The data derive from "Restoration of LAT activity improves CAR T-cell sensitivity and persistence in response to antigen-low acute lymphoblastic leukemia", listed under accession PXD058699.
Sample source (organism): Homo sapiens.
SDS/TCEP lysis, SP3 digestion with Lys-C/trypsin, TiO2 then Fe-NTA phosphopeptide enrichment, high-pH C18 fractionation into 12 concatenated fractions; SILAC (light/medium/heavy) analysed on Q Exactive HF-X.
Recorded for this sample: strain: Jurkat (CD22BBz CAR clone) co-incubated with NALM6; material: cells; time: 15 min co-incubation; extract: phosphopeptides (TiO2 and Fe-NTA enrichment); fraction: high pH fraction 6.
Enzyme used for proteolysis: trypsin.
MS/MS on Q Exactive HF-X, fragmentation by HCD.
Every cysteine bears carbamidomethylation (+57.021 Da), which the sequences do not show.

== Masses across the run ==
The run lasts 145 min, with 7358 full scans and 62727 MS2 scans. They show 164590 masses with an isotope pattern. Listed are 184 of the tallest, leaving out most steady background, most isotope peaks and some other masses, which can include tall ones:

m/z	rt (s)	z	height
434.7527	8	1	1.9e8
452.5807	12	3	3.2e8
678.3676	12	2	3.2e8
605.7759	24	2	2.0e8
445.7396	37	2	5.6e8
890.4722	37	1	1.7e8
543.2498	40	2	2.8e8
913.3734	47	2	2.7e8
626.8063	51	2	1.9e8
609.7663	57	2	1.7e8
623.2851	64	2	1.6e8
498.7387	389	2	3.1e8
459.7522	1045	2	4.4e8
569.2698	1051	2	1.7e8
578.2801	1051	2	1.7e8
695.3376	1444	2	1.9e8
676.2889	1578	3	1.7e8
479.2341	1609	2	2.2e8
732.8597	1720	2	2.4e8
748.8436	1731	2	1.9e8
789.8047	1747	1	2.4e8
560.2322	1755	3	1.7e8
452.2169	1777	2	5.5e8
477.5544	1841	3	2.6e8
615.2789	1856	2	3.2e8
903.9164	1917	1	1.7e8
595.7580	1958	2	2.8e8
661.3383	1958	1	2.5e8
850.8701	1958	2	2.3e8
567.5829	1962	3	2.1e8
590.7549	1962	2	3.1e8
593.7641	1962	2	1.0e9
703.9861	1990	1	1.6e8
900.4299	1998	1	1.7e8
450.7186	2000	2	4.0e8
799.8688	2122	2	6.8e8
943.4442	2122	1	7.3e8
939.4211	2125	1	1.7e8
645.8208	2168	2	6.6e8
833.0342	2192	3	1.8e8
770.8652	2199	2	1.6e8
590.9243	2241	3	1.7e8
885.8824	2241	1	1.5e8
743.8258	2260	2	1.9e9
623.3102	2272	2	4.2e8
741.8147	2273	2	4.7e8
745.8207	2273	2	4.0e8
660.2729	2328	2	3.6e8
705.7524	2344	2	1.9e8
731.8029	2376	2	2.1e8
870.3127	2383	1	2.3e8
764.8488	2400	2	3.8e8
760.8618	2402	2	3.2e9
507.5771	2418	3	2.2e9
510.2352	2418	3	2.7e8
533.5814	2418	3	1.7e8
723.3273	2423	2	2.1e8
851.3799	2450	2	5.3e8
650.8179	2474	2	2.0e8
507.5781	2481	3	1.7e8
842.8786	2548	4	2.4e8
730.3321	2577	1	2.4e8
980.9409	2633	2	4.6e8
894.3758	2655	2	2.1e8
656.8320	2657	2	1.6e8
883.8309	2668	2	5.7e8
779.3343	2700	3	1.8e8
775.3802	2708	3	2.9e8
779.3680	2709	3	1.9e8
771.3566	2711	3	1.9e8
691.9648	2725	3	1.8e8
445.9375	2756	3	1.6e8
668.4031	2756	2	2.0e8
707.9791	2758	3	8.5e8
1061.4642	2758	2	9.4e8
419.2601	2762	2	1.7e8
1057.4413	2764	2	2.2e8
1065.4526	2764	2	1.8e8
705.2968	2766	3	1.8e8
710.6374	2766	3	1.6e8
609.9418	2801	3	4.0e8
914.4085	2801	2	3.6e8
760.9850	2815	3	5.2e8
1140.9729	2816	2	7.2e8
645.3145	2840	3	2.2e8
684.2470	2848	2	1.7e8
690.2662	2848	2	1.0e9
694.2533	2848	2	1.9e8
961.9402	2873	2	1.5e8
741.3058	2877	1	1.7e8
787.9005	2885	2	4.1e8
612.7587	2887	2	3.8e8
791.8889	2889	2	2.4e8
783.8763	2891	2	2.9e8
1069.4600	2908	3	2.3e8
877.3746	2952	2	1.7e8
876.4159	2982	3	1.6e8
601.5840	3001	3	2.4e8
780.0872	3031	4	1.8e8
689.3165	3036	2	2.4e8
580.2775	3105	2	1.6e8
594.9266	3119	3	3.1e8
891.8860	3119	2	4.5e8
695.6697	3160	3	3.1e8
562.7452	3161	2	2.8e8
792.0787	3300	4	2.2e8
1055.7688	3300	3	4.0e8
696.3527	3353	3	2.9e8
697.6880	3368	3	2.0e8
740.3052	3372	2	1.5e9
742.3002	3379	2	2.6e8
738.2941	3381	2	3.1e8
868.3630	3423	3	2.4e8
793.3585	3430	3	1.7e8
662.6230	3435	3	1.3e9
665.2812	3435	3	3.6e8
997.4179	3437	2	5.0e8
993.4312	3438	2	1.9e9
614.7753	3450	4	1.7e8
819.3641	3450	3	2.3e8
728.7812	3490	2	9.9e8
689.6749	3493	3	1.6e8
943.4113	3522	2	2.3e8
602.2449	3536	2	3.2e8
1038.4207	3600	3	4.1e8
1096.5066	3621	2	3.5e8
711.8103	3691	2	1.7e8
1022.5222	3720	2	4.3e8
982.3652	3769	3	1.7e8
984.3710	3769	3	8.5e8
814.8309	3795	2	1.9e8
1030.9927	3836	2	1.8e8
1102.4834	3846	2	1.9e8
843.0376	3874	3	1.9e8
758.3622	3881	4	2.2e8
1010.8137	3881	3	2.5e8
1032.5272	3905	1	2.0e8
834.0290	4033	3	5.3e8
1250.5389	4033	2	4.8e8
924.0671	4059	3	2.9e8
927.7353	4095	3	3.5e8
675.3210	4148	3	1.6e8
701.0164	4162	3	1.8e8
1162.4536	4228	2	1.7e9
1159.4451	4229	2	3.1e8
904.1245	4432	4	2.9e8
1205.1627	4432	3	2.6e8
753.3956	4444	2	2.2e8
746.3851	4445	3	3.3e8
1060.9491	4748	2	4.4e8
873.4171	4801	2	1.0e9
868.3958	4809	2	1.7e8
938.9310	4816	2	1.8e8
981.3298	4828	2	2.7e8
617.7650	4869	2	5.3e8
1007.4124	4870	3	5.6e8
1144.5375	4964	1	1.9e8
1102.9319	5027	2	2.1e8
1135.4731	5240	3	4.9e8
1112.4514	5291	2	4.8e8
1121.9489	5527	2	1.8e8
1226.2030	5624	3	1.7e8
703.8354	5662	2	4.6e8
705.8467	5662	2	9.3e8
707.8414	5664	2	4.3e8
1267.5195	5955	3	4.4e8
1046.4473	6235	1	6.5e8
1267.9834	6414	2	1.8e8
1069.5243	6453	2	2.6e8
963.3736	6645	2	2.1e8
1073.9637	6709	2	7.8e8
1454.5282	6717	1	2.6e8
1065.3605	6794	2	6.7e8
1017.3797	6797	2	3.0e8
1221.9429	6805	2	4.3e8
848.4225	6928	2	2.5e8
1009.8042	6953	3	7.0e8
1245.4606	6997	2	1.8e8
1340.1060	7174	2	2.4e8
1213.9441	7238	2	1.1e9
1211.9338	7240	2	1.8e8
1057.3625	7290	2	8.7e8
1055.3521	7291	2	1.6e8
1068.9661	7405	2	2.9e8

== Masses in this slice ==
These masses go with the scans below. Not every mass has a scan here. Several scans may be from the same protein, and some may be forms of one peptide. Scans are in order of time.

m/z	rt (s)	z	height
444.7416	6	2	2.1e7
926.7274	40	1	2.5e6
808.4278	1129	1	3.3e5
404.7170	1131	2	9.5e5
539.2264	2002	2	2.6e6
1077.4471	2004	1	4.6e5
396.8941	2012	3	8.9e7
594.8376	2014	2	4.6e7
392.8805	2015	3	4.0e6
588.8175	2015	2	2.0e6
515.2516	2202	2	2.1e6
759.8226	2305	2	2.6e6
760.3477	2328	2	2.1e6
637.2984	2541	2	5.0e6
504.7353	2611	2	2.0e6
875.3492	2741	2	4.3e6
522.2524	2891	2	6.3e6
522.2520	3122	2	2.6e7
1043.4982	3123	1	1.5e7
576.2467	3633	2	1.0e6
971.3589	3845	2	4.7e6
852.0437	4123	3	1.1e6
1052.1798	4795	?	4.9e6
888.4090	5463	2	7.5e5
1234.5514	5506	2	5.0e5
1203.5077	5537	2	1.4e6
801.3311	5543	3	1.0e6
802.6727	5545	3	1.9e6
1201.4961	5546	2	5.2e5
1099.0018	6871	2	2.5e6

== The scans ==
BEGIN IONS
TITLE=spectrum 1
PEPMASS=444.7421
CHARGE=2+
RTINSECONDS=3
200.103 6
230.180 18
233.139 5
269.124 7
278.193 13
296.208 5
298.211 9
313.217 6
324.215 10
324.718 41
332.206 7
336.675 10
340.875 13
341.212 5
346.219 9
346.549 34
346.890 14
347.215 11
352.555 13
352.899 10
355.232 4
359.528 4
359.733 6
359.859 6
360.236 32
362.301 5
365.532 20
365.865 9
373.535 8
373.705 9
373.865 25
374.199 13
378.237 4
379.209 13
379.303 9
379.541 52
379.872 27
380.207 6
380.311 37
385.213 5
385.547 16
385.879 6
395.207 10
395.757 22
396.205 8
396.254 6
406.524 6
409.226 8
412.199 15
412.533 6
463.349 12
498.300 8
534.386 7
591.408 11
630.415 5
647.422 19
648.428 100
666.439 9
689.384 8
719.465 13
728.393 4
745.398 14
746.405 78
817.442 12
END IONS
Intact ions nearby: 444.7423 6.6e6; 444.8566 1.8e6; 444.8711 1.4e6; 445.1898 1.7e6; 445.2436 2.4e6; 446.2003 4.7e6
Proposed sequence: AAGGAT[Phospho]PK[Label:2H(4)]K[Label:2H(4)] (0.99)
From: Histone H1.2 (H1-2, P16403)
Interpreted peaks: 648.428 (y7-H3PO4) | 746.405 (y7) | 324.718 (y7-H3PO4++) | 380.311 (y3) | 360.236 (y8-H3PO4++) | 395.757 (p-H3PO4++) | 230.180 (internal PK[Label:2H(4)]) | 719.465 (y8-H3PO4) | 463.349 (y4-H3PO4) | 817.442 (y8) | 591.408 (y6-H3PO4) | 373.705 (y7++) | 689.384 (y6) | 409.226 (y8++) | 534.386 (y5-H3PO4) | 200.103 (b3) | 296.208 (y6-H3PO4++) | 362.301 (y3-H2O) | 728.393 (y7-H2O)

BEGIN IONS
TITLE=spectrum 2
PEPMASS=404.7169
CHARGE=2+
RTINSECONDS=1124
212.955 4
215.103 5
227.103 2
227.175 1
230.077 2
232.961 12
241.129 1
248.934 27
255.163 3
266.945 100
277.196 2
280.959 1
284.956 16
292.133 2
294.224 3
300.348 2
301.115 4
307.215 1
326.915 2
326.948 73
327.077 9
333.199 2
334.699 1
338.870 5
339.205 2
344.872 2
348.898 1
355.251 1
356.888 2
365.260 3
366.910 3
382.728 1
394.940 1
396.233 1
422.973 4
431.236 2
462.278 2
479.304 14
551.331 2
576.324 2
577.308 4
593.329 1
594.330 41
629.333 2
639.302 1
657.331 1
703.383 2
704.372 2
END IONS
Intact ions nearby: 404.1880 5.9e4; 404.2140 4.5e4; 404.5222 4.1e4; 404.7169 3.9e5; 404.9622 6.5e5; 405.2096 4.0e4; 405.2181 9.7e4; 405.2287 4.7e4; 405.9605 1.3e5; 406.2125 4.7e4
Proposed sequence: DVDNALR[Label:13C(6)] (0.99)
From: Talin-1 (TLN1, Q9Y490)
Interpreted peaks: 594.330 (y5) | 479.304 (y4) | 215.103 (b2) | 577.308 (y5-NH3) | 365.260 (y3) | 294.224 (y2) | 277.196 (y2-NH3) | 462.278 (y4-NH3) | 576.324 (y5-H2O)

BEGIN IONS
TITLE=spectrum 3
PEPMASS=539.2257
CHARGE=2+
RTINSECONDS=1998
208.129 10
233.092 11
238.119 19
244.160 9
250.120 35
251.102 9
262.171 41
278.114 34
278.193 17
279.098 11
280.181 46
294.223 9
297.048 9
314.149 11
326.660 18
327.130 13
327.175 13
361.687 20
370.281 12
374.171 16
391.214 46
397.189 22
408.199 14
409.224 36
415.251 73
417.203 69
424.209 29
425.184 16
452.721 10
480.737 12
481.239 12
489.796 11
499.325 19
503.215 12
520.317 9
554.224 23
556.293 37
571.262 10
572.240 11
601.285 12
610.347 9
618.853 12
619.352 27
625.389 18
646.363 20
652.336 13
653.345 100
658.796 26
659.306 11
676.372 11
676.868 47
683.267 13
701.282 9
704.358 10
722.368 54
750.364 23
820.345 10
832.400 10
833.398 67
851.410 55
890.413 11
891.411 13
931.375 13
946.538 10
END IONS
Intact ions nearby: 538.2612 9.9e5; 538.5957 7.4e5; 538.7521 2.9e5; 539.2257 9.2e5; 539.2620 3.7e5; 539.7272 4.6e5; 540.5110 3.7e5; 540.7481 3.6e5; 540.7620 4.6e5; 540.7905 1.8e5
Proposed sequence: GAES[Phospho]PFEEK[Label:2H(4)] (0.99)
From: Microtubule-associated protein 1B (MAP1B, P46821)
Interpreted peaks: 653.345 (y5) | 851.410 (y7-H3PO4) | 722.368 (y6-H3PO4) | 391.214 (y3-H2O) | 280.181 (y2) | 262.171 (y2-H2O) | 556.293 (y4) | 409.224 (y3) | 361.687 (y6-H3PO4++) | 374.171 (internal PFE) | 327.130 (b4-H3PO4) | 327.175 (y5++) | 931.375 (y7-H2O) | 503.215 (internal PFEE) | 820.345 (y6)

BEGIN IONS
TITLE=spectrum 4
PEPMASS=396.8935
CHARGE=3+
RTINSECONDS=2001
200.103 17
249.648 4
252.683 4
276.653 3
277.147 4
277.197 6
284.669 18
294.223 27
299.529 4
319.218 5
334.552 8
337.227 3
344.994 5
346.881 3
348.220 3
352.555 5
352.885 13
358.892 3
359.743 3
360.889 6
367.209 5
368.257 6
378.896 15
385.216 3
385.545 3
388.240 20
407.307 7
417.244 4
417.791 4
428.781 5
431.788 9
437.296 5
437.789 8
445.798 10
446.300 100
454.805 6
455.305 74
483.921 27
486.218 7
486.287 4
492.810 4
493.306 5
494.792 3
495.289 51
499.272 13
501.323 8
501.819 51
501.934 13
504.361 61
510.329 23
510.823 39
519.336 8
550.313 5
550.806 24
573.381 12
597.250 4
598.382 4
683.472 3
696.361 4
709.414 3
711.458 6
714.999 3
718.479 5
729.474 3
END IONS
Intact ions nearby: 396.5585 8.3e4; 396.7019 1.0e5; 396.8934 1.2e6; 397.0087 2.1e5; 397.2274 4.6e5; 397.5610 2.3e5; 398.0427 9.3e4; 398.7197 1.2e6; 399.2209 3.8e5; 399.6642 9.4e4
Proposed sequence: AQGVR[Label:13C(6)]S[Phospho]PLLR[Label:13C(6)] (0.99)
From: TBC1 domain family member 4 (TBC1D4, O60343)
Interpreted peaks: 446.300 (y8-H3PO4++) | 504.361 (y4) | 495.289 (y8++) | 294.223 (y2) | 550.806 (y9-NH3++) | 510.329 (y9-H3PO4++) | 200.103 (b2) | 573.381 (y5-H3PO4) | 407.307 (y3) | 486.218 (internal GVR[Label:13C(6)]S[Phospho]) | 277.197 (y2-NH3) | 368.257 (y6-H3PO4++) | 319.218 (internal GVR[Label:13C(6)]) | 550.313 (y9-H2O++) | 252.683 (y4++) | 417.244 (y6++) | 486.287 (y8-H2O++) | 417.791 (y7-H3PO4++)

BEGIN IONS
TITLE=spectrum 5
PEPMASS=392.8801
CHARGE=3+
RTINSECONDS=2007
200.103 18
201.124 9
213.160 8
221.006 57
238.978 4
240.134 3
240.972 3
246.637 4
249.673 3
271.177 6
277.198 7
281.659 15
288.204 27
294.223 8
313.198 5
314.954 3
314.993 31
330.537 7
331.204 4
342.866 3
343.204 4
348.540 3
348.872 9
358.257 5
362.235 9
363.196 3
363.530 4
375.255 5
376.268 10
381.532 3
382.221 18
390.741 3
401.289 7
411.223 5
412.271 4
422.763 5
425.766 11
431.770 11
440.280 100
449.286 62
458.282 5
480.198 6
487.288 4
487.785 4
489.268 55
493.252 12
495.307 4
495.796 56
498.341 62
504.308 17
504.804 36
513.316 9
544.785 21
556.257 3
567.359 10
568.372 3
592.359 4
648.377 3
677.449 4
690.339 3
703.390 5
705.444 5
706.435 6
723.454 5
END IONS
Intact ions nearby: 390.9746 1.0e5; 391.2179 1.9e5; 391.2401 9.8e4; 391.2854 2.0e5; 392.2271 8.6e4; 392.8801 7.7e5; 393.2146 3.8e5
Relative to scan 4, the neutral mass is about 12.04 Da lighter. Shared peaks include that scan's b2. Shifted by that mass, divided by the ion's charge: scan 4's y6++ to 411.223, y8++ to 489.268.
Proposed sequence: AQGVRS[Phospho]PLLR (0.99)
From: TBC1 domain family member 4 (TBC1D4, O60343)
Interpreted peaks: 440.280 (y8-H3PO4++) | 498.341 (y4) | 489.268 (y8++) | 288.204 (y2) | 544.785 (y9-NH3++) | 200.103 (b2) | 504.308 (y9-H3PO4++) | 493.252 (b9-NH3++) | 567.359 (y5-H3PO4) | 362.235 (y6-H3PO4++) | 401.289 (y3) | 271.177 (y2-NH3) | 480.198 (internal GVRS[Phospho]) | 411.223 (y6++) | 313.198 (internal GVR) | 249.673 (y4++)

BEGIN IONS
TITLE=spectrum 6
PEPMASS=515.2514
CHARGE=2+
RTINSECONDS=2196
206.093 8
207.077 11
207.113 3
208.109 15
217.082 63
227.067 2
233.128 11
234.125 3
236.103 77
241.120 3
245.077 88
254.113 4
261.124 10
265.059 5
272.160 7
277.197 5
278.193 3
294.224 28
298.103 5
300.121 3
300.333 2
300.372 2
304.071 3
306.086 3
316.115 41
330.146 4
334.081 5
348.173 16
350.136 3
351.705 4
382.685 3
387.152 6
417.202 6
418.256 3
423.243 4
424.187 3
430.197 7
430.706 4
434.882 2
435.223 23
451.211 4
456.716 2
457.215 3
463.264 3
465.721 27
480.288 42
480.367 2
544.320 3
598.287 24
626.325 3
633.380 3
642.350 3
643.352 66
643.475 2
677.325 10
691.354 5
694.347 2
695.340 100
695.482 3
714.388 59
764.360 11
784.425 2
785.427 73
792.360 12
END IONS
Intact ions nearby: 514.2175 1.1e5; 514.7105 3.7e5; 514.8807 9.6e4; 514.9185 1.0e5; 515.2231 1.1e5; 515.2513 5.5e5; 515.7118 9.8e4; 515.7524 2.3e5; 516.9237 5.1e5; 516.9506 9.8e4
Proposed sequence: DEAAYGELR[Label:13C(6)] (0.99)
From: Proteasome activator complex subunit 2 (PSME2, Q9UL46)
Interpreted peaks: 245.077 (b2) | 785.427 (y7) | 643.352 (y5) | 217.082 (a2) | 714.388 (y6) | 480.288 (y4) | 316.115 (b3) | 294.224 (y2) | 387.152 (b4) | 298.103 (b3-H2O) | 277.197 (y2-NH3) | 626.325 (y5-NH3) | 463.264 (y4-NH3) | 350.136 (internal YGE) | 227.067 (b2-H2O)

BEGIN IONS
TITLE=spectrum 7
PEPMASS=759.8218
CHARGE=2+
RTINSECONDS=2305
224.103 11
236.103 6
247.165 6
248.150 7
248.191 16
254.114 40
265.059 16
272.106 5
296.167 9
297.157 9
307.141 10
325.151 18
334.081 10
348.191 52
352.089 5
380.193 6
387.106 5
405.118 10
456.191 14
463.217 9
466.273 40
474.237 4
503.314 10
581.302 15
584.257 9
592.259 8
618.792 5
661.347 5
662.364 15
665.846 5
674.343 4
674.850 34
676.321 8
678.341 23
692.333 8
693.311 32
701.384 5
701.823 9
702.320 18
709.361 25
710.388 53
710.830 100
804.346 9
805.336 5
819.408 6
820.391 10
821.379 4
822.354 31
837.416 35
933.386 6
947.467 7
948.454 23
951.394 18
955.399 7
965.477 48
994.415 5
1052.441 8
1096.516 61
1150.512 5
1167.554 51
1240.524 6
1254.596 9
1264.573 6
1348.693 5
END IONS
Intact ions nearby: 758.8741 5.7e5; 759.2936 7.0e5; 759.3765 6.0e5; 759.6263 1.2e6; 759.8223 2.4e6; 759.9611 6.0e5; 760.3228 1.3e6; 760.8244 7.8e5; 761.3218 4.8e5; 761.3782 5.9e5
Proposed sequence: S[Phospho]PSAMQQQDGLDR[Label:13C(6)] (0.98)
From: TBC1 domain family member 4 (TBC1D4, O60343)
Interpreted peaks: 710.830 (p-H3PO4++) | 1096.516 (y9) | 1167.554 (y10) | 965.477 (y8) | 466.273 (y4) | 254.114 (b3-H3PO4) | 837.416 (y7) | 709.361 (y6) | 948.454 (y8-NH3) | 325.151 (b4-H3PO4) | 265.059 (b2) | 581.302 (y5) | 456.191 (b5-H3PO4) | 405.118 (b4-H2O) | 334.081 (b3-H2O) | 820.391 (y7-NH3) | 296.167 (y2) | 584.257 (b6-H3PO4) | 1254.596 (y11) | 692.333 (y6-NH3) | 676.321 (y12++) | 955.399 (b9-H3PO4) | 947.467 (y8-H2O) | 819.408 (y7-H2O) | 1240.524 (b12-H3PO4) | 618.792 (y11-H2O++) | 352.089 (b3) | 474.237 (y8-H2O++)

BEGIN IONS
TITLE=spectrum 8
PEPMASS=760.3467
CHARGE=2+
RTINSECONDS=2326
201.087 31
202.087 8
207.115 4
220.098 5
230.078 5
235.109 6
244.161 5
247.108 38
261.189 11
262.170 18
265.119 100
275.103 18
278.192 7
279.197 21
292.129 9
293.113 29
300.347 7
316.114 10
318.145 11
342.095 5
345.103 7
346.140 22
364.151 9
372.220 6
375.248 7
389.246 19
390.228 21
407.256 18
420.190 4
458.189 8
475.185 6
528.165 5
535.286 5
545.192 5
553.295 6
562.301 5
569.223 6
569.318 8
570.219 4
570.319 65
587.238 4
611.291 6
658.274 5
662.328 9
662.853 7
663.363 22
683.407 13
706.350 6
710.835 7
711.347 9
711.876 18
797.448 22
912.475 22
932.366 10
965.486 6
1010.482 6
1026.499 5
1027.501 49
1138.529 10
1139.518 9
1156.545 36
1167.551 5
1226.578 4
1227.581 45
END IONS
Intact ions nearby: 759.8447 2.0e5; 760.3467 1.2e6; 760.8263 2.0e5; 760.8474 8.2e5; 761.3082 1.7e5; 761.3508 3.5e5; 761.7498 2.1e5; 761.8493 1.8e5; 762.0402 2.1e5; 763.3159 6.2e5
Proposed sequence: EYAEDDNIYQQK[Label:2H(4)] (0.99)
From: Ubiquitin thioesterase OTUB1 (OTUB1, Q96FW1)
Interpreted peaks: 265.119 (a2) | 570.319 (y4) | 1027.501 (y8) | 1227.581 (y10) | 1156.545 (y9) | 201.087 (internal AE) | 293.113 (b2) | 912.475 (y7) | 797.448 (y6) | 346.140 (b3-H2O) | 390.228 (y3-NH3) | 279.197 (y2) | 389.246 (y3-H2O) | 262.170 (y2-NH3) | 275.103 (b2-H2O) | 407.256 (y3) | 683.407 (y5) | 261.189 (y2-H2O) | 932.366 (b8-H2O) | 316.114 (internal AED) | 1138.529 (y9-H2O) | 1139.518 (y9-NH3) | 292.129 (internal YQ) | 364.151 (b3) | 458.189 (internal DDNI) | 345.103 (internal DDN) | 553.295 (y4-NH3) | 1010.482 (y8-NH3) | 235.109 (internal YA) | 475.185 (b4-H2O) | 230.078 (internal DN) | 207.115 (internal YA-CO) | 420.190 (internal YQQ)

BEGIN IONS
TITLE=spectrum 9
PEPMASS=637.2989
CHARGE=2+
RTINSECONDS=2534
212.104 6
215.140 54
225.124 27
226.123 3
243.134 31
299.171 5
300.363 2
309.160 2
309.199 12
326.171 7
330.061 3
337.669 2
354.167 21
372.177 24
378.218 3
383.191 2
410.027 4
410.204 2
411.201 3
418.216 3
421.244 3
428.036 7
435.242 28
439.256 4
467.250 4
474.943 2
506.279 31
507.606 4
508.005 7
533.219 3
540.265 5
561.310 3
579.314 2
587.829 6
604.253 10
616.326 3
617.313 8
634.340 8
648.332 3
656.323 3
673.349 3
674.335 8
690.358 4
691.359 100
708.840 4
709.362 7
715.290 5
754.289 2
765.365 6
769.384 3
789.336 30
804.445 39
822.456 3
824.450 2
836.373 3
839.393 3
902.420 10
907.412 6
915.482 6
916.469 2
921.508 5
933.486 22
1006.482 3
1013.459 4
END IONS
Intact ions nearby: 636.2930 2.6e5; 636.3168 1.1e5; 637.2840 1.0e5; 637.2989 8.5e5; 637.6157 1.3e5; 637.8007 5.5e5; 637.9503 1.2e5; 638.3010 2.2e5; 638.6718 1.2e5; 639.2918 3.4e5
Proposed sequence: ELEIGQAGS[Phospho]QR[Label:13C(6)] (0.99)
From: Condensin complex subunit 1 (NCAPD2, Q15021)
Interpreted peaks: 691.359 (y7-H3PO4) | 215.140 (a2) | 804.445 (y8-H3PO4) | 243.134 (b2) | 506.279 (y5-H3PO4) | 789.336 (y7) | 435.242 (y4-H3PO4) | 225.124 (b2-H2O) | 372.177 (b3) | 933.486 (y9-H3PO4) | 354.167 (b3-H2O) | 309.199 (y2) | 604.253 (y5) | 902.420 (y8) | 634.340 (y6-H3PO4) | 715.290 (y6-NH3) | 299.171 (internal IGQ) | 467.250 (b4-H2O) | 1013.459 (y9-H2O) | 533.219 (y4) | 378.218 (y3-H3PO4)

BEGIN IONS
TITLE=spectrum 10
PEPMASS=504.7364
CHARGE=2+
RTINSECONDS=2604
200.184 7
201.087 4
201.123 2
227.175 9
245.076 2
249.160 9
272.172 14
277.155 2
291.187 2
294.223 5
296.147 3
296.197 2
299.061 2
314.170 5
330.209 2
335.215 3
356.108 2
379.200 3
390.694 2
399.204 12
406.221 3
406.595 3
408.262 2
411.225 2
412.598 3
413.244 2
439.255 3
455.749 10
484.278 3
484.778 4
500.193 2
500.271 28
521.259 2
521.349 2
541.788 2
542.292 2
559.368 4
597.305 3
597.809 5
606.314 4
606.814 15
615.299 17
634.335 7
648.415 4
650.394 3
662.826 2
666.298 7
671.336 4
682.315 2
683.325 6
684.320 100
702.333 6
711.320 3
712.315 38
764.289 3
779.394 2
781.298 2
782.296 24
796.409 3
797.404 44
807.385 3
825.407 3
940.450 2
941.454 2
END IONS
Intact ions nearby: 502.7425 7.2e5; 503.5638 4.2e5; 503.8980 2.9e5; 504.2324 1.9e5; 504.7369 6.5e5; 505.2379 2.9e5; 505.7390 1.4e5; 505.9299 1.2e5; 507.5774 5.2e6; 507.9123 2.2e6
Proposed sequence: LLS[Phospho]DSLPPS (0.90)
From: Talin-1 (TLN1, Q9Y490)
Interpreted peaks: 684.320 (y7-H3PO4) | 797.404 (y8-H3PO4) | 500.271 (y5) | 782.296 (y7) | 615.299 (y6) | 455.749 (p-H3PO4++) | 227.175 (b2) | 764.289 (y7-H2O) | 411.225 (b4-H3PO4) | 413.244 (y4) | 201.123 (internal SL) | 296.197 (b3-H3PO4)

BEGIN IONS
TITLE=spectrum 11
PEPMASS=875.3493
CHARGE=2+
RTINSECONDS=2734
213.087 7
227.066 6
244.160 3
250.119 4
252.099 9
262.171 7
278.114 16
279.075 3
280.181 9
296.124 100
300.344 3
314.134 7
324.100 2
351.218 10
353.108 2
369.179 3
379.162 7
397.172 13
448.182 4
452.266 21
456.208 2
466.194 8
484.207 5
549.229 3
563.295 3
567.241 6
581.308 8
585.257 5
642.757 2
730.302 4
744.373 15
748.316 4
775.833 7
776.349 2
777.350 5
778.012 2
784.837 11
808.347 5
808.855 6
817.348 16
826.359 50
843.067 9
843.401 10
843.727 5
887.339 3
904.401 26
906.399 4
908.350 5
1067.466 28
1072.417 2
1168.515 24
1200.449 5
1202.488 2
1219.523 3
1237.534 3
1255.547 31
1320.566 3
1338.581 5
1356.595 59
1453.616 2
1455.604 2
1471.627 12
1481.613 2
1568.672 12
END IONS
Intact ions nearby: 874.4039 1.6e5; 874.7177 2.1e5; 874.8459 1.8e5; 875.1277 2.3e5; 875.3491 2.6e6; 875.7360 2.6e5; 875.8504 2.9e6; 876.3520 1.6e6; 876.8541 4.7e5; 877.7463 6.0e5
Proposed sequence: T[Phospho]PDTSTYCYETAEK[Label:2H(4)] (0.99)
From: Microtubule-associated protein 1B (MAP1B, P46821)
Interpreted peaks: 296.124 (b3-H3PO4) | 1356.595 (y11) | 826.359 (p-H3PO4++) | 1255.547 (y10) | 1067.466 (y8) | 904.401 (y7) | 1168.515 (y9) | 452.266 (y4) | 744.373 (y6) | 397.172 (b4-H3PO4) | 1568.672 (y13) | 1471.627 (y12) | 784.837 (y13++) | 351.218 (y3) | 280.181 (y2) | 581.308 (y5) | 262.171 (y2-H2O) | 775.833 (y13-H2O++) | 213.087 (internal PD) | 314.134 (internal PDT) | 908.350 (b8-H3PO4) | 585.257 (b6-H3PO4) | 484.207 (b5-H3PO4) | 1200.449 (b10-H3PO4) | 1338.581 (y11-H2O) | 748.316 (b7-H3PO4) | 279.075 (b2) | 1237.534 (y10-H2O) | 563.295 (y5-H2O) | 324.100 (internal YC) | 1453.616 (y12-H2O)

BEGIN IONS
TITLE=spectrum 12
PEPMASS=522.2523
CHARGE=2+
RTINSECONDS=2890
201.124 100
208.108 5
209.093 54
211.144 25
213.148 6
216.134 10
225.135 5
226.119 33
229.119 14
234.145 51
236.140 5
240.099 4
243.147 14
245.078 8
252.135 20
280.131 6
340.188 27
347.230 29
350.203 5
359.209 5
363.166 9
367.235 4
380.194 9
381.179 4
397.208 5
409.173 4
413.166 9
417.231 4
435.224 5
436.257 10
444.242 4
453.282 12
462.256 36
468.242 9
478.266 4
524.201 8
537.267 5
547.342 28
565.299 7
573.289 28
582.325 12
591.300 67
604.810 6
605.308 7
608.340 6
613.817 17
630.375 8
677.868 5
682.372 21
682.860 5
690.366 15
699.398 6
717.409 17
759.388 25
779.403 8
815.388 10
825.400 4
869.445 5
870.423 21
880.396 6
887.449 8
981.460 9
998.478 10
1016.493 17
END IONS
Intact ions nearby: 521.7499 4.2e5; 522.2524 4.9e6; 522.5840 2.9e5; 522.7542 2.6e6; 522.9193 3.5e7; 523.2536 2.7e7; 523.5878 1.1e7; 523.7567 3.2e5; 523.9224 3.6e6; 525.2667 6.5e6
Proposed sequence: DLST[Phospho]PGLEK[Label:2H(4)] (0.40); else DLS[Phospho]TPGLEK[Label:2H(4)] (0.10)
The site of the modification is ambiguous.
From: Microtubule-associated protein 1B (MAP1B, P46821), if the peptide is right
Interpreted peaks for the first candidate: 201.124 (a2) | 547.342 (y5) | 717.409 (y7-H3PO4) | 229.119 (b2) | 815.388 (y7) | 630.375 (y6-H3PO4) | 359.209 (y7-H3PO4++)

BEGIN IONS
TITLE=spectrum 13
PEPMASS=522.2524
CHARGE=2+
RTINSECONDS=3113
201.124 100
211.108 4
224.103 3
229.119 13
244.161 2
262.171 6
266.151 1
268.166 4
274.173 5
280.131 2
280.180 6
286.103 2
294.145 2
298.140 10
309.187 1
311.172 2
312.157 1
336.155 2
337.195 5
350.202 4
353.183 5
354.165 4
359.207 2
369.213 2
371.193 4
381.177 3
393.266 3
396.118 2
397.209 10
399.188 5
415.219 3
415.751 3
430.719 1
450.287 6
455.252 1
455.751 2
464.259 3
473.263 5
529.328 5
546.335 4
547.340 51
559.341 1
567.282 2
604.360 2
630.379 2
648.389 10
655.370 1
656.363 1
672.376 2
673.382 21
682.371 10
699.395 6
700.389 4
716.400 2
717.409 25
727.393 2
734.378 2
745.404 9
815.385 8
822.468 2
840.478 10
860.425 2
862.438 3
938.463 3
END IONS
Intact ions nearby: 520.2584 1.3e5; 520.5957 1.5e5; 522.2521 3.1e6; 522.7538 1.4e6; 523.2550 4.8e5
Proposed sequence: DLS[Phospho]TPGLEK[Label:2H(4)] (0.99)
From: Microtubule-associated protein 1B (MAP1B, P46821)
Interpreted peaks: 201.124 (a2) | 547.340 (y5) | 717.409 (y7-H3PO4) | 229.119 (b2) | 298.140 (b3-H3PO4) | 397.209 (internal PGLE) | 648.389 (y6) | 815.385 (y7) | 280.180 (y2) | 450.287 (y4) | 262.171 (y2-H2O) | 274.173 (y5++) | 473.263 (p-H3PO4++) | 529.328 (y5-H2O) | 399.188 (b4-H3PO4) | 268.166 (internal PGL) | 211.108 (b2-H2O) | 415.751 (y8-H3PO4++) | 393.266 (y3) | 369.213 (internal TPGL) | 359.207 (y7-H3PO4++) | 630.379 (y6-H2O) | 396.118 (b3)

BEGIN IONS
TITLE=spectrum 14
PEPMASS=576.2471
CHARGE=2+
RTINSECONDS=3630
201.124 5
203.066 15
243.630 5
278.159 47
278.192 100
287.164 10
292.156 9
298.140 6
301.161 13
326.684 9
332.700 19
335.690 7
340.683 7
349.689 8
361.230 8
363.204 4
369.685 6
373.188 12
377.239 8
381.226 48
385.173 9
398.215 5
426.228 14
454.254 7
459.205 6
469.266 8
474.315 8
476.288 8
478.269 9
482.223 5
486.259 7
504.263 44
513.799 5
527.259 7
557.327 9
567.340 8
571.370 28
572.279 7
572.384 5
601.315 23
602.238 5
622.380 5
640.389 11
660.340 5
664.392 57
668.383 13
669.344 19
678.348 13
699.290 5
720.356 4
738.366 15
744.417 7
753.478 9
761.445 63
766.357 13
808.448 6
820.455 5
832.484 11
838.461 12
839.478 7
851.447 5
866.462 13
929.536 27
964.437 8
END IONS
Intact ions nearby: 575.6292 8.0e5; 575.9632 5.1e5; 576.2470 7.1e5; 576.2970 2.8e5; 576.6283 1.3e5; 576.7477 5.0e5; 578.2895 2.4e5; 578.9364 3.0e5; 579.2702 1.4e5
Proposed sequence: SDIS[Phospho]PLT[Phospho]PR[Label:13C(6)] (0.99)
From: Microtubule-associated protein 1B (MAP1B, P46821)
Interpreted peaks: 278.192 (y2) | 571.370 (y5-H3PO4) | 669.344 (y5) | 203.066 (b2) | 738.366 (y6-H3PO4) | 426.228 (y7-H3PO4++) | 385.173 (b4-H3PO4) | 474.315 (y4-H3PO4) | 361.230 (y3-H3PO4) | 527.259 (p-H3PO4++) | 298.140 (b3-H2O) | 369.685 (y6-H3PO4++) | 459.205 (y3) | 482.223 (b5-H3PO4) | 851.447 (y7-H3PO4)

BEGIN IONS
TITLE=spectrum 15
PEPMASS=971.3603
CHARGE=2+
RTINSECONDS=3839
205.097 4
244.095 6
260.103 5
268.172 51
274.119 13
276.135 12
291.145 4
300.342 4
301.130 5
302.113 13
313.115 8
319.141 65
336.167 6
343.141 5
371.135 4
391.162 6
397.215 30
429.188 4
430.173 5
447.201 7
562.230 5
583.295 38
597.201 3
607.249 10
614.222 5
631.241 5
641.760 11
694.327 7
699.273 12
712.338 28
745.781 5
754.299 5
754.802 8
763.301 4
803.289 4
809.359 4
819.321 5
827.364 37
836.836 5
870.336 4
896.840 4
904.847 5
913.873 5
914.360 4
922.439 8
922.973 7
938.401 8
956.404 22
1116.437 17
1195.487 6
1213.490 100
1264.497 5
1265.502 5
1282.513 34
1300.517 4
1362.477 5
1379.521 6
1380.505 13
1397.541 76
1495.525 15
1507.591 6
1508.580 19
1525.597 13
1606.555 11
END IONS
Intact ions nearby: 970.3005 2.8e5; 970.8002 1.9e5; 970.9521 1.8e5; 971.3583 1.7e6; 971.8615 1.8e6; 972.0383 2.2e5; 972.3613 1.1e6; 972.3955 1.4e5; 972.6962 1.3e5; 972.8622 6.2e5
Proposed sequence: NGFQDS[Phospho]PCEDEWESR[Label:13C(6)] (0.99)
From: WAS/WASL-interacting protein family member 1 (WIPF1, O43516)
Interpreted peaks: 1213.490 (y9) | 1397.541 (y11-H3PO4) | 319.141 (b3) | 268.172 (y2) | 583.295 (y4) | 827.364 (y6) | 1282.513 (y10-H3PO4) | 397.215 (y3) | 712.338 (y5) | 956.404 (y7) | 1116.437 (y8) | 1495.525 (y11) | 1525.597 (y12-H3PO4) | 302.113 (b3-NH3) | 276.135 (internal FQ) | 699.273 (y11-H3PO4++) | 641.760 (y10-H3PO4++) | 1606.555 (y12-NH3) | 607.249 (y9++) | 938.401 (y7-H2O) | 447.201 (b4) | 694.327 (y5-H2O) | 1195.487 (y9-H2O) | 244.095 (internal QD) | 391.162 (internal FQD) | 836.836 (y13-H3PO4++) | 562.230 (b5) | 301.130 (b3-H2O) | 1362.477 (y10-H2O) | 430.173 (b4-NH3) | 205.097 (internal GF) | 803.289 (y12-H2O++) | 429.188 (b4-H2O) | 763.301 (y12-H3PO4++) | 291.145 (a3) | 809.359 (y6-H2O)

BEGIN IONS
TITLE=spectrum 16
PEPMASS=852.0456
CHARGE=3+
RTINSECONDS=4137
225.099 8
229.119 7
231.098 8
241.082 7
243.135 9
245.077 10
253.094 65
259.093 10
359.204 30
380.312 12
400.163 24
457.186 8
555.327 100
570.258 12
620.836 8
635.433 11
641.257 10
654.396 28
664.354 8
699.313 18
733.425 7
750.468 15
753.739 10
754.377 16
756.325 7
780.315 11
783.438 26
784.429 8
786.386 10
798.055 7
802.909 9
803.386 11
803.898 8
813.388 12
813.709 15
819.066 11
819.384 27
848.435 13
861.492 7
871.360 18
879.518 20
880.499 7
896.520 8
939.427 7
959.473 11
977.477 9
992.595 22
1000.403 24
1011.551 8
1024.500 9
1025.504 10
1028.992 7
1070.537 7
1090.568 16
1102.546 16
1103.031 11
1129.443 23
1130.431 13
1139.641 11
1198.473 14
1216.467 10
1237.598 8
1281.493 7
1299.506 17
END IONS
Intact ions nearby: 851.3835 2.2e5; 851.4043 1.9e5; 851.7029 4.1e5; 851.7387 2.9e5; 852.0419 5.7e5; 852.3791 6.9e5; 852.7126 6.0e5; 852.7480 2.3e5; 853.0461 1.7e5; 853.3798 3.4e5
Proposed sequence: DHFGLEGDEESTM[Oxidation]LEDSVS[Phospho]PK[Label:2H(4)]K[Label:2H(4)] (0.85); else DHFGLEGDEESTM[Oxidation]LEDS[Phospho]VSPK[Label:2H(4)]K[Label:2H(4)] (0.10)
The site of the modification is ambiguous.
From: Talin-1 (TLN1, Q9Y490)
Interpreted peaks for the first candidate: 253.094 (b2) | 819.384 (p-H3PO4+++) | 1000.403 (b9) | 400.163 (b3) | 1129.443 (b10) | 992.595 (y9-H3PO4) | 879.518 (y8-H3PO4) | 871.360 (b8) | 699.313 (b6) | 1299.506 (b12-H2O) | 1102.546 (y20-H3PO4++) | 1090.568 (y9) | 750.468 (y7-H3PO4) | 1198.473 (b11-H2O) | 848.435 (y7) | 380.312 (y3) | 959.473 (y8-H2O) | 1139.641 (y10-H3PO4) | 780.315 (b14-H2O++) | 635.433 (y6-H3PO4) | 259.093 (internal EE) | 1216.467 (b11) | 245.077 (internal DE) | 977.477 (y8) | 243.135 (internal LE) | 225.099 (a2) | 664.354 (y12-H3PO4++) | 231.098 (internal EE-CO) | 457.186 (b4) | 1237.598 (y10) | 620.836 (y11-H3PO4++) | 1028.992 (y19-H3PO4++) | 756.325 (b7) | 241.082 (internal EE-H2O)

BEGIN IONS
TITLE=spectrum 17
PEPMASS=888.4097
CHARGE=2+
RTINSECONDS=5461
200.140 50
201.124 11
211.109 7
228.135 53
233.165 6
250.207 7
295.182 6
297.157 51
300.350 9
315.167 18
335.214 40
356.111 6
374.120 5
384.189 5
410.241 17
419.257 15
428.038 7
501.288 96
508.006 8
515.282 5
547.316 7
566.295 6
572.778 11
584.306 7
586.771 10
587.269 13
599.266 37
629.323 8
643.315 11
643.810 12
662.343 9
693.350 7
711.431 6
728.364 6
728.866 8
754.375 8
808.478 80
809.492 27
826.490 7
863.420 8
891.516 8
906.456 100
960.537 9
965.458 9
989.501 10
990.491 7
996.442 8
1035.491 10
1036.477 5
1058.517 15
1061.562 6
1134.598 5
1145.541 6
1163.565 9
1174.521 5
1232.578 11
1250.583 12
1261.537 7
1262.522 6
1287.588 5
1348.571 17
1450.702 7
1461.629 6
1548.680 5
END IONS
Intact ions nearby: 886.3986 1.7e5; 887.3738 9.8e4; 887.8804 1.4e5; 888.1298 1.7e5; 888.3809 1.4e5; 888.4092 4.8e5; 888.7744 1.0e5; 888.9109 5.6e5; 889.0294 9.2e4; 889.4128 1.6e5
Proposed sequence: NLSLSSST[Phospho]PPLPS[Phospho]PGR[Label:13C(6)] (0.80); else NLSLSS[Phospho]STPPLPS[Phospho]PGR[Label:13C(6)] (0.10); else NLSLSSS[Phospho]TPPLPS[Phospho]PGR[Label:13C(6)] (0.10)
The site of the modification is ambiguous.
From: WAS/WASL-interacting protein family member 1 (WIPF1, O43516)
Interpreted peaks for the first candidate: 906.456 (y8) | 501.288 (y5-H3PO4) | 808.478 (y8-H3PO4) | 228.135 (b2) | 297.157 (b3-H2O) | 200.140 (a2) | 335.214 (y3) | 599.266 (y5) | 315.167 (b3) | 410.241 (b4-H2O) | 1348.571 (y12) | 1250.583 (y12-H3PO4) | 201.124 (internal LS) | 989.501 (y9-H3PO4) | 1163.565 (y11-H3PO4) | 1261.537 (y11) | 211.109 (b2-NH3) | 584.306 (b6-H2O) | 1450.702 (y14-H3PO4) | 711.431 (y7-H3PO4) | 515.282 (b5) | 1548.680 (y14)

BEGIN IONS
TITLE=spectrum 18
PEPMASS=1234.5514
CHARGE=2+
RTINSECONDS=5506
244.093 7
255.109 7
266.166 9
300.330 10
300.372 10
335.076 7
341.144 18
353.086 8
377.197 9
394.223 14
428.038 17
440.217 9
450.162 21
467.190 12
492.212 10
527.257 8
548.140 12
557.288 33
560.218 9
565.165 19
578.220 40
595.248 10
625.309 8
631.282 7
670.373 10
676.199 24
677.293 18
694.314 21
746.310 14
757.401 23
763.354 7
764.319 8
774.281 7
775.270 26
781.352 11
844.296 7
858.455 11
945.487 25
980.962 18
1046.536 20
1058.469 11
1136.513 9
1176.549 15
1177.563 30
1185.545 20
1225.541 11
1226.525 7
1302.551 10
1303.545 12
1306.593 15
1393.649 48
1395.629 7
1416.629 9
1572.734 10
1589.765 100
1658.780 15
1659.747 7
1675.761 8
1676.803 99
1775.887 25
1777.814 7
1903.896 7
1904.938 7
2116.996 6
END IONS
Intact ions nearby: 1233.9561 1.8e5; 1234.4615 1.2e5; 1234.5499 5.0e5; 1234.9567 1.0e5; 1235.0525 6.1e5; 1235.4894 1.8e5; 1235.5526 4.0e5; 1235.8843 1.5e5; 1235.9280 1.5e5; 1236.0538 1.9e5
Proposed sequence: QGS[Phospho]PDQVSPVSEMTSTSLYQDK[Label:2H(4)] (0.99)
From: Microtubule-associated protein 1B (MAP1B, P46821)
Interpreted peaks: 1589.765 (y14) | 1676.803 (y15) | 1393.649 (y12) | 557.288 (y4) | 1177.563 (y10) | 775.270 (b7-NH3) | 945.487 (y8) | 1775.887 (y16) | 676.199 (b6-NH3) | 757.401 (y6) | 694.314 (b7-H3PO4) | 1046.536 (y9) | 1185.545 (p-H3PO4++) | 565.165 (b5) | 341.144 (internal PDQ) | 1658.780 (y15-H2O) | 394.223 (y3) | 467.190 (b5-H3PO4) | 548.140 (b5-NH3) | 858.455 (y7) | 1225.541 (p-H2O++) | 781.352 (b8-H3PO4) | 1572.734 (y14-NH3) | 595.248 (b6-H3PO4) | 670.373 (y5) | 440.217 (internal PDQV) | 266.166 (y2) | 377.197 (y3-NH3) | 353.086 (b3) | 244.093 (internal DQ) | 335.076 (b3-H2O) | 774.281 (b7-H2O) | 255.109 (b3-H3PO4)

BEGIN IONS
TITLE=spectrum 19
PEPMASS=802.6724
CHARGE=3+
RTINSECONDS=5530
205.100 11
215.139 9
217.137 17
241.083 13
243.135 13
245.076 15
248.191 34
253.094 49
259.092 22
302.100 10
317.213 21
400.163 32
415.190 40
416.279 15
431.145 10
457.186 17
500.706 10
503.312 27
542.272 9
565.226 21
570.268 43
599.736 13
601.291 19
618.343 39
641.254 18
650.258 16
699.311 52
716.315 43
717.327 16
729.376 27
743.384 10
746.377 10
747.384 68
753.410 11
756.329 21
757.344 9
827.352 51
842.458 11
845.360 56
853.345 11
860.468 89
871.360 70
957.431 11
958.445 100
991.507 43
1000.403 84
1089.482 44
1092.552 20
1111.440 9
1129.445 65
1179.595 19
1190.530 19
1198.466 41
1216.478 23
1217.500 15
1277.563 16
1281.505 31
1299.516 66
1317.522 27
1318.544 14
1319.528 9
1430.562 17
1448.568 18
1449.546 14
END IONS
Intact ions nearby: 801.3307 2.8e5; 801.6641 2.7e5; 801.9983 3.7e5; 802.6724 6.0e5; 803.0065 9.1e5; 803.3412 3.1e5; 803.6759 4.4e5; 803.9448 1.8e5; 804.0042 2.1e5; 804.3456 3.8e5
Against scan 16, this peptide measures about 148.12 Da lighter. Shared peaks include that scan's b3, b4, b6, b7, b8, b9, b10 and b11. Shifted by that mass: scan 16's y10 to 1089.482 (y9 here).
Proposed sequence: DHFGLEGDEESTMLEDSVS[Phospho]PK[Label:2H(4)] (0.99)
From: Talin-1 (TLN1, Q9Y490)
Interpreted peaks: 958.445 (y8) | 860.468 (y8-H3PO4) | 1000.403 (b9) | 871.360 (b8) | 747.384 (y7-H3PO4) | 1299.516 (b12-H2O) | 1129.445 (b10) | 845.360 (y7) | 699.311 (b6) | 827.352 (y7-H2O) | 253.094 (b2) | 1089.482 (y9) | 991.507 (y9-H3PO4) | 570.268 (b5) | 716.315 (y6) | 1198.466 (b11-H2O) | 415.190 (y3) | 618.343 (y6-H3PO4) | 248.191 (y2) | 400.163 (b3) | 503.312 (y5-H3PO4) | 1317.522 (b12) | 1216.478 (b11) | 259.092 (internal EE) | 317.213 (y3-H3PO4) | 565.226 (b10++) | 756.329 (b7) | 1092.552 (y10-H3PO4) | 1179.595 (y11-H3PO4) | 601.291 (y5) | 1190.530 (y10) | 1448.568 (b13) | 457.186 (b4) | 1430.562 (b13-H2O) | 650.258 (b12-H2O++) | 1277.563 (y11) | 416.279 (y4-H3PO4) | 245.076 (internal DE) | 599.736 (b11-H2O++) | 243.135 (internal LE) | 241.083 (internal EE-H2O) | 853.345 (b8-H2O) | 500.706 (b9++) | 302.100 (internal EGD) | 431.145 (internal EGDE) | 1111.440 (b10-H2O) | 215.139 (internal LE-CO) | 542.272 (a5)

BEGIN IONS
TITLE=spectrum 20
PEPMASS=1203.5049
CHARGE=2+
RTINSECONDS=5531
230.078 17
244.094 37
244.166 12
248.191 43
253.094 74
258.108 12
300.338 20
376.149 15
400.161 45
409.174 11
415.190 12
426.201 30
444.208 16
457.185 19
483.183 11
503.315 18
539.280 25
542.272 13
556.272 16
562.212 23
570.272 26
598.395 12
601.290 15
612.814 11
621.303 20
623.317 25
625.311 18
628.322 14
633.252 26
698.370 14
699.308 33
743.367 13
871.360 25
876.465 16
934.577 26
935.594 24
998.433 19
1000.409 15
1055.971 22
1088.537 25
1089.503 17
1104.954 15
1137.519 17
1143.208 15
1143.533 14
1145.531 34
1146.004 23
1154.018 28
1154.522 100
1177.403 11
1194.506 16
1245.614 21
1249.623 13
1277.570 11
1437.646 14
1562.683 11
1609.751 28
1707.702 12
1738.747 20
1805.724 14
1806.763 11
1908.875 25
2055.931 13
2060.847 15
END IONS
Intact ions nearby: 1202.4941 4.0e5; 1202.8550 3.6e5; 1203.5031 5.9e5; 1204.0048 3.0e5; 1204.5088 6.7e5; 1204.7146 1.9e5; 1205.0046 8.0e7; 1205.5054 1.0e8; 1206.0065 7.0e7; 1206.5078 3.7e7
Same neutral mass as scan 19, in a different charge state and at about the same time. Shared peaks include scan 19's b5, b6, b8, b9, y2, y3, y5 and y11.
Proposed sequence: DHFGLEGDEESTMLEDSVS[Phospho]PK[Label:2H(4)] (0.99)
From: Talin-1 (TLN1, Q9Y490)
Interpreted peaks: 1154.522 (p-H3PO4++) | 253.094 (b2) | 400.161 (b3) | 248.191 (y2) | 699.308 (b6) | 570.272 (b5) | 871.360 (b8) | 1908.875 (y18-H3PO4) | 1146.004 (y20++) | 1738.747 (y16-H3PO4) | 457.185 (b4) | 503.315 (y5-H3PO4) | 1194.506 (p-H2O++) | 2060.847 (b19-H3PO4) | 601.290 (y5) | 1000.409 (b9) | 1805.724 (b16) | 542.272 (a5) | 2055.931 (y19-H3PO4) | 415.190 (y3) | 1707.702 (y15) | 1277.570 (y11)

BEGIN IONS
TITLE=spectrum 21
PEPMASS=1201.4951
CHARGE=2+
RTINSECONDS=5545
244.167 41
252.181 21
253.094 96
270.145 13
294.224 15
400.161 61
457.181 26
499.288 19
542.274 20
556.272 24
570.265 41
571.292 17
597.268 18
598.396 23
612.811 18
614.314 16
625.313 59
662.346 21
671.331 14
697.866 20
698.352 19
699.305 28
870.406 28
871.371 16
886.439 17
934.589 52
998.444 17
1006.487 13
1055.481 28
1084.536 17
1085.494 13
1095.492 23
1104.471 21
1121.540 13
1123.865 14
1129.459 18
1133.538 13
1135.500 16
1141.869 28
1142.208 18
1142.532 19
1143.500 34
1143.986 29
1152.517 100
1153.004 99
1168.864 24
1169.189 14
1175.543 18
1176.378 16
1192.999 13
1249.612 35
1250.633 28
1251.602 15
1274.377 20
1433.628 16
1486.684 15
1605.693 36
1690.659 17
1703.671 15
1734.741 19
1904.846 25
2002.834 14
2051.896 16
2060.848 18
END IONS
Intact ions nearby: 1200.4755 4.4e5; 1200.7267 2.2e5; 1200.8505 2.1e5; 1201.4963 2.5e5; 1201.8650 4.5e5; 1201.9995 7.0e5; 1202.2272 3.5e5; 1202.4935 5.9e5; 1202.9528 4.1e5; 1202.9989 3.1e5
Compared with scan 20, this peptide measures about 4.02 Da lighter. The peaks in common include scan 20's b2, b3, b4, b5, b6 and b8. Shifted by that mass, divided by the ion's charge: that scan's y2 to 244.167, y5 to 597.268, y15 to 1703.671, y20++ to 1143.986.
Proposed sequence: DHFGLEGDEESTMLEDSVS[Phospho]PK (0.95)
From: Talin-1 (TLN1, Q9Y490)
Interpreted peaks: 1152.517 (p-H3PO4++) | 253.094 (b2) | 400.161 (b3) | 244.167 (y2) | 570.265 (b5) | 1605.693 (y15-H3PO4) | 1143.986 (y20++) | 699.305 (b6) | 457.181 (b4) | 1904.846 (y18-H3PO4) | 542.274 (a5) | 1734.741 (y16-H3PO4) | 499.288 (y5-H3PO4) | 2060.848 (b19-H3PO4) | 597.268 (y5) | 1175.543 (y11-H3PO4) | 1129.459 (b10) | 1690.659 (b15) | 614.314 (y6-H3PO4) | 2051.896 (y19-H3PO4) | 1433.628 (y13-H3PO4) | 871.371 (b8) | 1703.671 (y15) | 2002.834 (y18) | 1192.999 (p-NH3++)

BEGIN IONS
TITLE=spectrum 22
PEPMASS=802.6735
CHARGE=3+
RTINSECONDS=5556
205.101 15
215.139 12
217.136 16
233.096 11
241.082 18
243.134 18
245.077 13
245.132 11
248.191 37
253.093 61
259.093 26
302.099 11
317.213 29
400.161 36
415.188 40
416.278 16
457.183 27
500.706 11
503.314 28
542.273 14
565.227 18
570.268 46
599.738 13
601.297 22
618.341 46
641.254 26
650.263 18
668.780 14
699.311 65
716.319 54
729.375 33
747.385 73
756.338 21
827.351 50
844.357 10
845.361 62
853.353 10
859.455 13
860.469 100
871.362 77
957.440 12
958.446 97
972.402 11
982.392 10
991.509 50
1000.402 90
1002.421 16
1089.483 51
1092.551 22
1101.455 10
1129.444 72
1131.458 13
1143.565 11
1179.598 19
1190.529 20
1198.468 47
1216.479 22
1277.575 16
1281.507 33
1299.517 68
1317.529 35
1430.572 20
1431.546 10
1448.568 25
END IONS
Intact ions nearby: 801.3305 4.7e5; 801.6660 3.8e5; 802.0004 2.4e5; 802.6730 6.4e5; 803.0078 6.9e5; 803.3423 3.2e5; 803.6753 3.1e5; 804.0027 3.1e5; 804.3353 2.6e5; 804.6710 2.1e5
Same precursor as scan 19 and at about the same time. Recurring here: scan 19's y3, y5, y6, y7, y8, y9, y10 and y11.
Proposed sequence: DHFGLEGDEESTMLEDSVS[Phospho]PK[Label:2H(4)] (0.99)
From: Talin-1 (TLN1, Q9Y490)
Interpreted peaks: 860.469 (y8-H3PO4) | 958.446 (y8) | 1000.402 (b9) | 871.362 (b8) | 747.385 (y7-H3PO4) | 1129.444 (b10) | 1299.517 (b12-H2O) | 699.311 (b6) | 845.361 (y7) | 253.093 (b2) | 716.319 (y6) | 1089.483 (y9) | 827.351 (y7-H2O) | 991.509 (y9-H3PO4) | 1198.468 (b11-H2O) | 570.268 (b5) | 618.341 (y6-H3PO4) | 415.188 (y3) | 248.191 (y2) | 400.161 (b3) | 1317.529 (b12) | 317.213 (y3-H3PO4) | 503.314 (y5-H3PO4) | 457.183 (b4) | 259.093 (internal EE) | 1448.568 (b13) | 601.297 (y5) | 1092.551 (y10-H3PO4) | 1216.479 (b11) | 756.338 (b7) | 1190.529 (y10) | 1179.598 (y11-H3PO4) | 565.227 (b10++) | 243.134 (internal LE) | 650.263 (b12-H2O++) | 241.082 (internal EE-H2O) | 416.278 (y4-H3PO4) | 1277.575 (y11) | 217.136 (internal ML-CO) | 205.101 (internal TM-CO) | 542.273 (a5) | 245.077 (internal DE) | 599.738 (b11-H2O++) | 215.139 (internal LE-CO) | 302.099 (internal EGD) | 245.132 (internal ML) | 500.706 (b9++) | 972.402 (a9) | 233.096 (internal TM) | 853.353 (b8-H2O) | 982.392 (b9-H2O) | 1101.455 (a10)

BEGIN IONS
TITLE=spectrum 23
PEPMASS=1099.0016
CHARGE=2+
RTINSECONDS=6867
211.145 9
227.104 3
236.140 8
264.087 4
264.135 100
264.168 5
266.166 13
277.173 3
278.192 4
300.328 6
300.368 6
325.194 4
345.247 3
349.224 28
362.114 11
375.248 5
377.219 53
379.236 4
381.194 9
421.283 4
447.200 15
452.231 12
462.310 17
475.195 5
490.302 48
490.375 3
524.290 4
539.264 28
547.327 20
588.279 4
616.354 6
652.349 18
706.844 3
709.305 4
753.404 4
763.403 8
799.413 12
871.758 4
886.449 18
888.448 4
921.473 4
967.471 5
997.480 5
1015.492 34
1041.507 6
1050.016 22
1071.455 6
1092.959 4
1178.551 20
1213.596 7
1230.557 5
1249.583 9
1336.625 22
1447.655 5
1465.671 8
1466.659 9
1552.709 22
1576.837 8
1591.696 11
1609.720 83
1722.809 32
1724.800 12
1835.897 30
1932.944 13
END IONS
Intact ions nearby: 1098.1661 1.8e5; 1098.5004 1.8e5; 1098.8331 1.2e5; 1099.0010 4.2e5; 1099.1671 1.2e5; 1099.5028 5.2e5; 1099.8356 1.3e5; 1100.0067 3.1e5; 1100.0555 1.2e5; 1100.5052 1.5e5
Proposed sequence: S[Phospho]PPLIGSESAYESFLSADDK[Label:2H(4)] (0.99)
From: Microtubule-associated protein 1B (MAP1B, P46821)
Interpreted peaks: 264.135 (b3-H3PO4) | 1609.720 (y15) | 377.219 (b4-H3PO4) | 490.302 (b5-H3PO4) | 1015.492 (y9) | 1722.809 (y16) | 1835.897 (y17) | 539.264 (y5) | 1336.625 (y12) | 1552.709 (y14) | 1050.016 (p-H3PO4++) | 547.327 (b6-H3PO4) | 1178.551 (y10) | 886.449 (y8) | 652.349 (y6) | 447.200 (a4) | 1932.944 (y18) | 266.166 (y2) | 452.231 (y4) | 799.413 (y7) | 1591.696 (y15-H2O) | 362.114 (b3) | 211.145 (internal PL) | 381.194 (y3) | 1249.583 (y11) | 1465.671 (y13) | 763.403 (b8-H3PO4) | 475.195 (b4) | 997.480 (y9-H2O) | 921.473 (b10-H3PO4) | 421.283 (internal PPLI) | 588.279 (b5)

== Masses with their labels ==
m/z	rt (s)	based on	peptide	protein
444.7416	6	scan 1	AAGGAT[Phospho]PK[Label:2H(4)]K[Label:2H(4)]	H1-2
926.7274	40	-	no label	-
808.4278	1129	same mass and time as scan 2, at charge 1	DVDNALR[Label:13C(6)]	TLN1
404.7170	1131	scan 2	DVDNALR[Label:13C(6)]	TLN1
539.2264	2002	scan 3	GAES[Phospho]PFEEK[Label:2H(4)]	MAP1B
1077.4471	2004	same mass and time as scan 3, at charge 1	GAES[Phospho]PFEEK[Label:2H(4)]	MAP1B
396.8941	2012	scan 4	AQGVR[Label:13C(6)]S[Phospho]PLLR[Label:13C(6)]	TBC1D4
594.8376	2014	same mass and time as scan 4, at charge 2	AQGVR[Label:13C(6)]S[Phospho]PLLR[Label:13C(6)]	TBC1D4
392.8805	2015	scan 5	AQGVRS[Phospho]PLLR	TBC1D4
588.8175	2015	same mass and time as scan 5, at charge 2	AQGVRS[Phospho]PLLR	TBC1D4
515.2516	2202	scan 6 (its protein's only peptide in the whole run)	DEAAYGELR[Label:13C(6)]	PSME2 (rests on one peptide)
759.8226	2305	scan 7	S[Phospho]PSAMQQQDGLDR[Label:13C(6)]	TBC1D4
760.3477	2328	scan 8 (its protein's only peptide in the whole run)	EYAEDDNIYQQK[Label:2H(4)]	OTUB1 (rests on one peptide)
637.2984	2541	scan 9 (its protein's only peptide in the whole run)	ELEIGQAGS[Phospho]QR[Label:13C(6)]	NCAPD2 (rests on one peptide)
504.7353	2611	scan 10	LLS[Phospho]DSLPPS	TLN1
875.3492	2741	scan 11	T[Phospho]PDTSTYCYETAEK[Label:2H(4)]	MAP1B
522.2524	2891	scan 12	DLST[Phospho]PGLEK[Label:2H(4)] (only a guess)	MAP1B, if the peptide is right
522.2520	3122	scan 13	DLS[Phospho]TPGLEK[Label:2H(4)]	MAP1B
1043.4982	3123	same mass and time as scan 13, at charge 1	DLS[Phospho]TPGLEK[Label:2H(4)]	MAP1B
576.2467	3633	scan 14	SDIS[Phospho]PLT[Phospho]PR[Label:13C(6)]	MAP1B
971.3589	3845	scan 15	NGFQDS[Phospho]PCEDEWESR[Label:13C(6)]	WIPF1
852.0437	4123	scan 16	DHFGLEGDEESTM[Oxidation]LEDSVS[Phospho]PK[Label:2H(4)]K[Label:2H(4)] (site uncertain)	TLN1
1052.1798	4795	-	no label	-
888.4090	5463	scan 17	NLSLSSST[Phospho]PPLPS[Phospho]PGR[Label:13C(6)] (site uncertain)	WIPF1
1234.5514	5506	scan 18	QGS[Phospho]PDQVSPVSEMTSTSLYQDK[Label:2H(4)]	MAP1B
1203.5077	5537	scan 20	DHFGLEGDEESTMLEDSVS[Phospho]PK[Label:2H(4)]	TLN1
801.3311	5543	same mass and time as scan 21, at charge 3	DHFGLEGDEESTMLEDSVS[Phospho]PK	TLN1
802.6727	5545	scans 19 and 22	DHFGLEGDEESTMLEDSVS[Phospho]PK[Label:2H(4)]	TLN1
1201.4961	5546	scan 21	DHFGLEGDEESTMLEDSVS[Phospho]PK	TLN1
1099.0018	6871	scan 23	S[Phospho]PPLIGSESAYESFLSADDK[Label:2H(4)]	MAP1B

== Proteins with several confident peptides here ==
- Scans 2, 10, 16, 19, 20, 21 and 22: 4 peptides of Talin-1 (TLN1, Q9Y490). These scans cover residues 407-428, 1208-1214 and 1223-1231 of its 2541 residues.
- Scans 3, 11, 13, 14, 18 and 23: 6 peptides of Microtubule-associated protein 1B (MAP1B, P46821). These scans cover residues 1400-1419, 1424-1432, 1436-1457, 1782-1790, 1850-1858 and 2034-2047 of its 2468 residues. Scan 12 may belong here too.
- Scans 4, 5 and 7: 2 peptides of TBC1 domain family member 4 (TBC1D4, O60343). These scans cover residues 661-670 and 787-799 of its 1298 residues.
- Scans 15 and 17: 2 peptides of WAS/WASL-interacting protein family member 1 (WIPF1, O43516). These scans cover residues 338-353 and 439-453 of its 503 residues.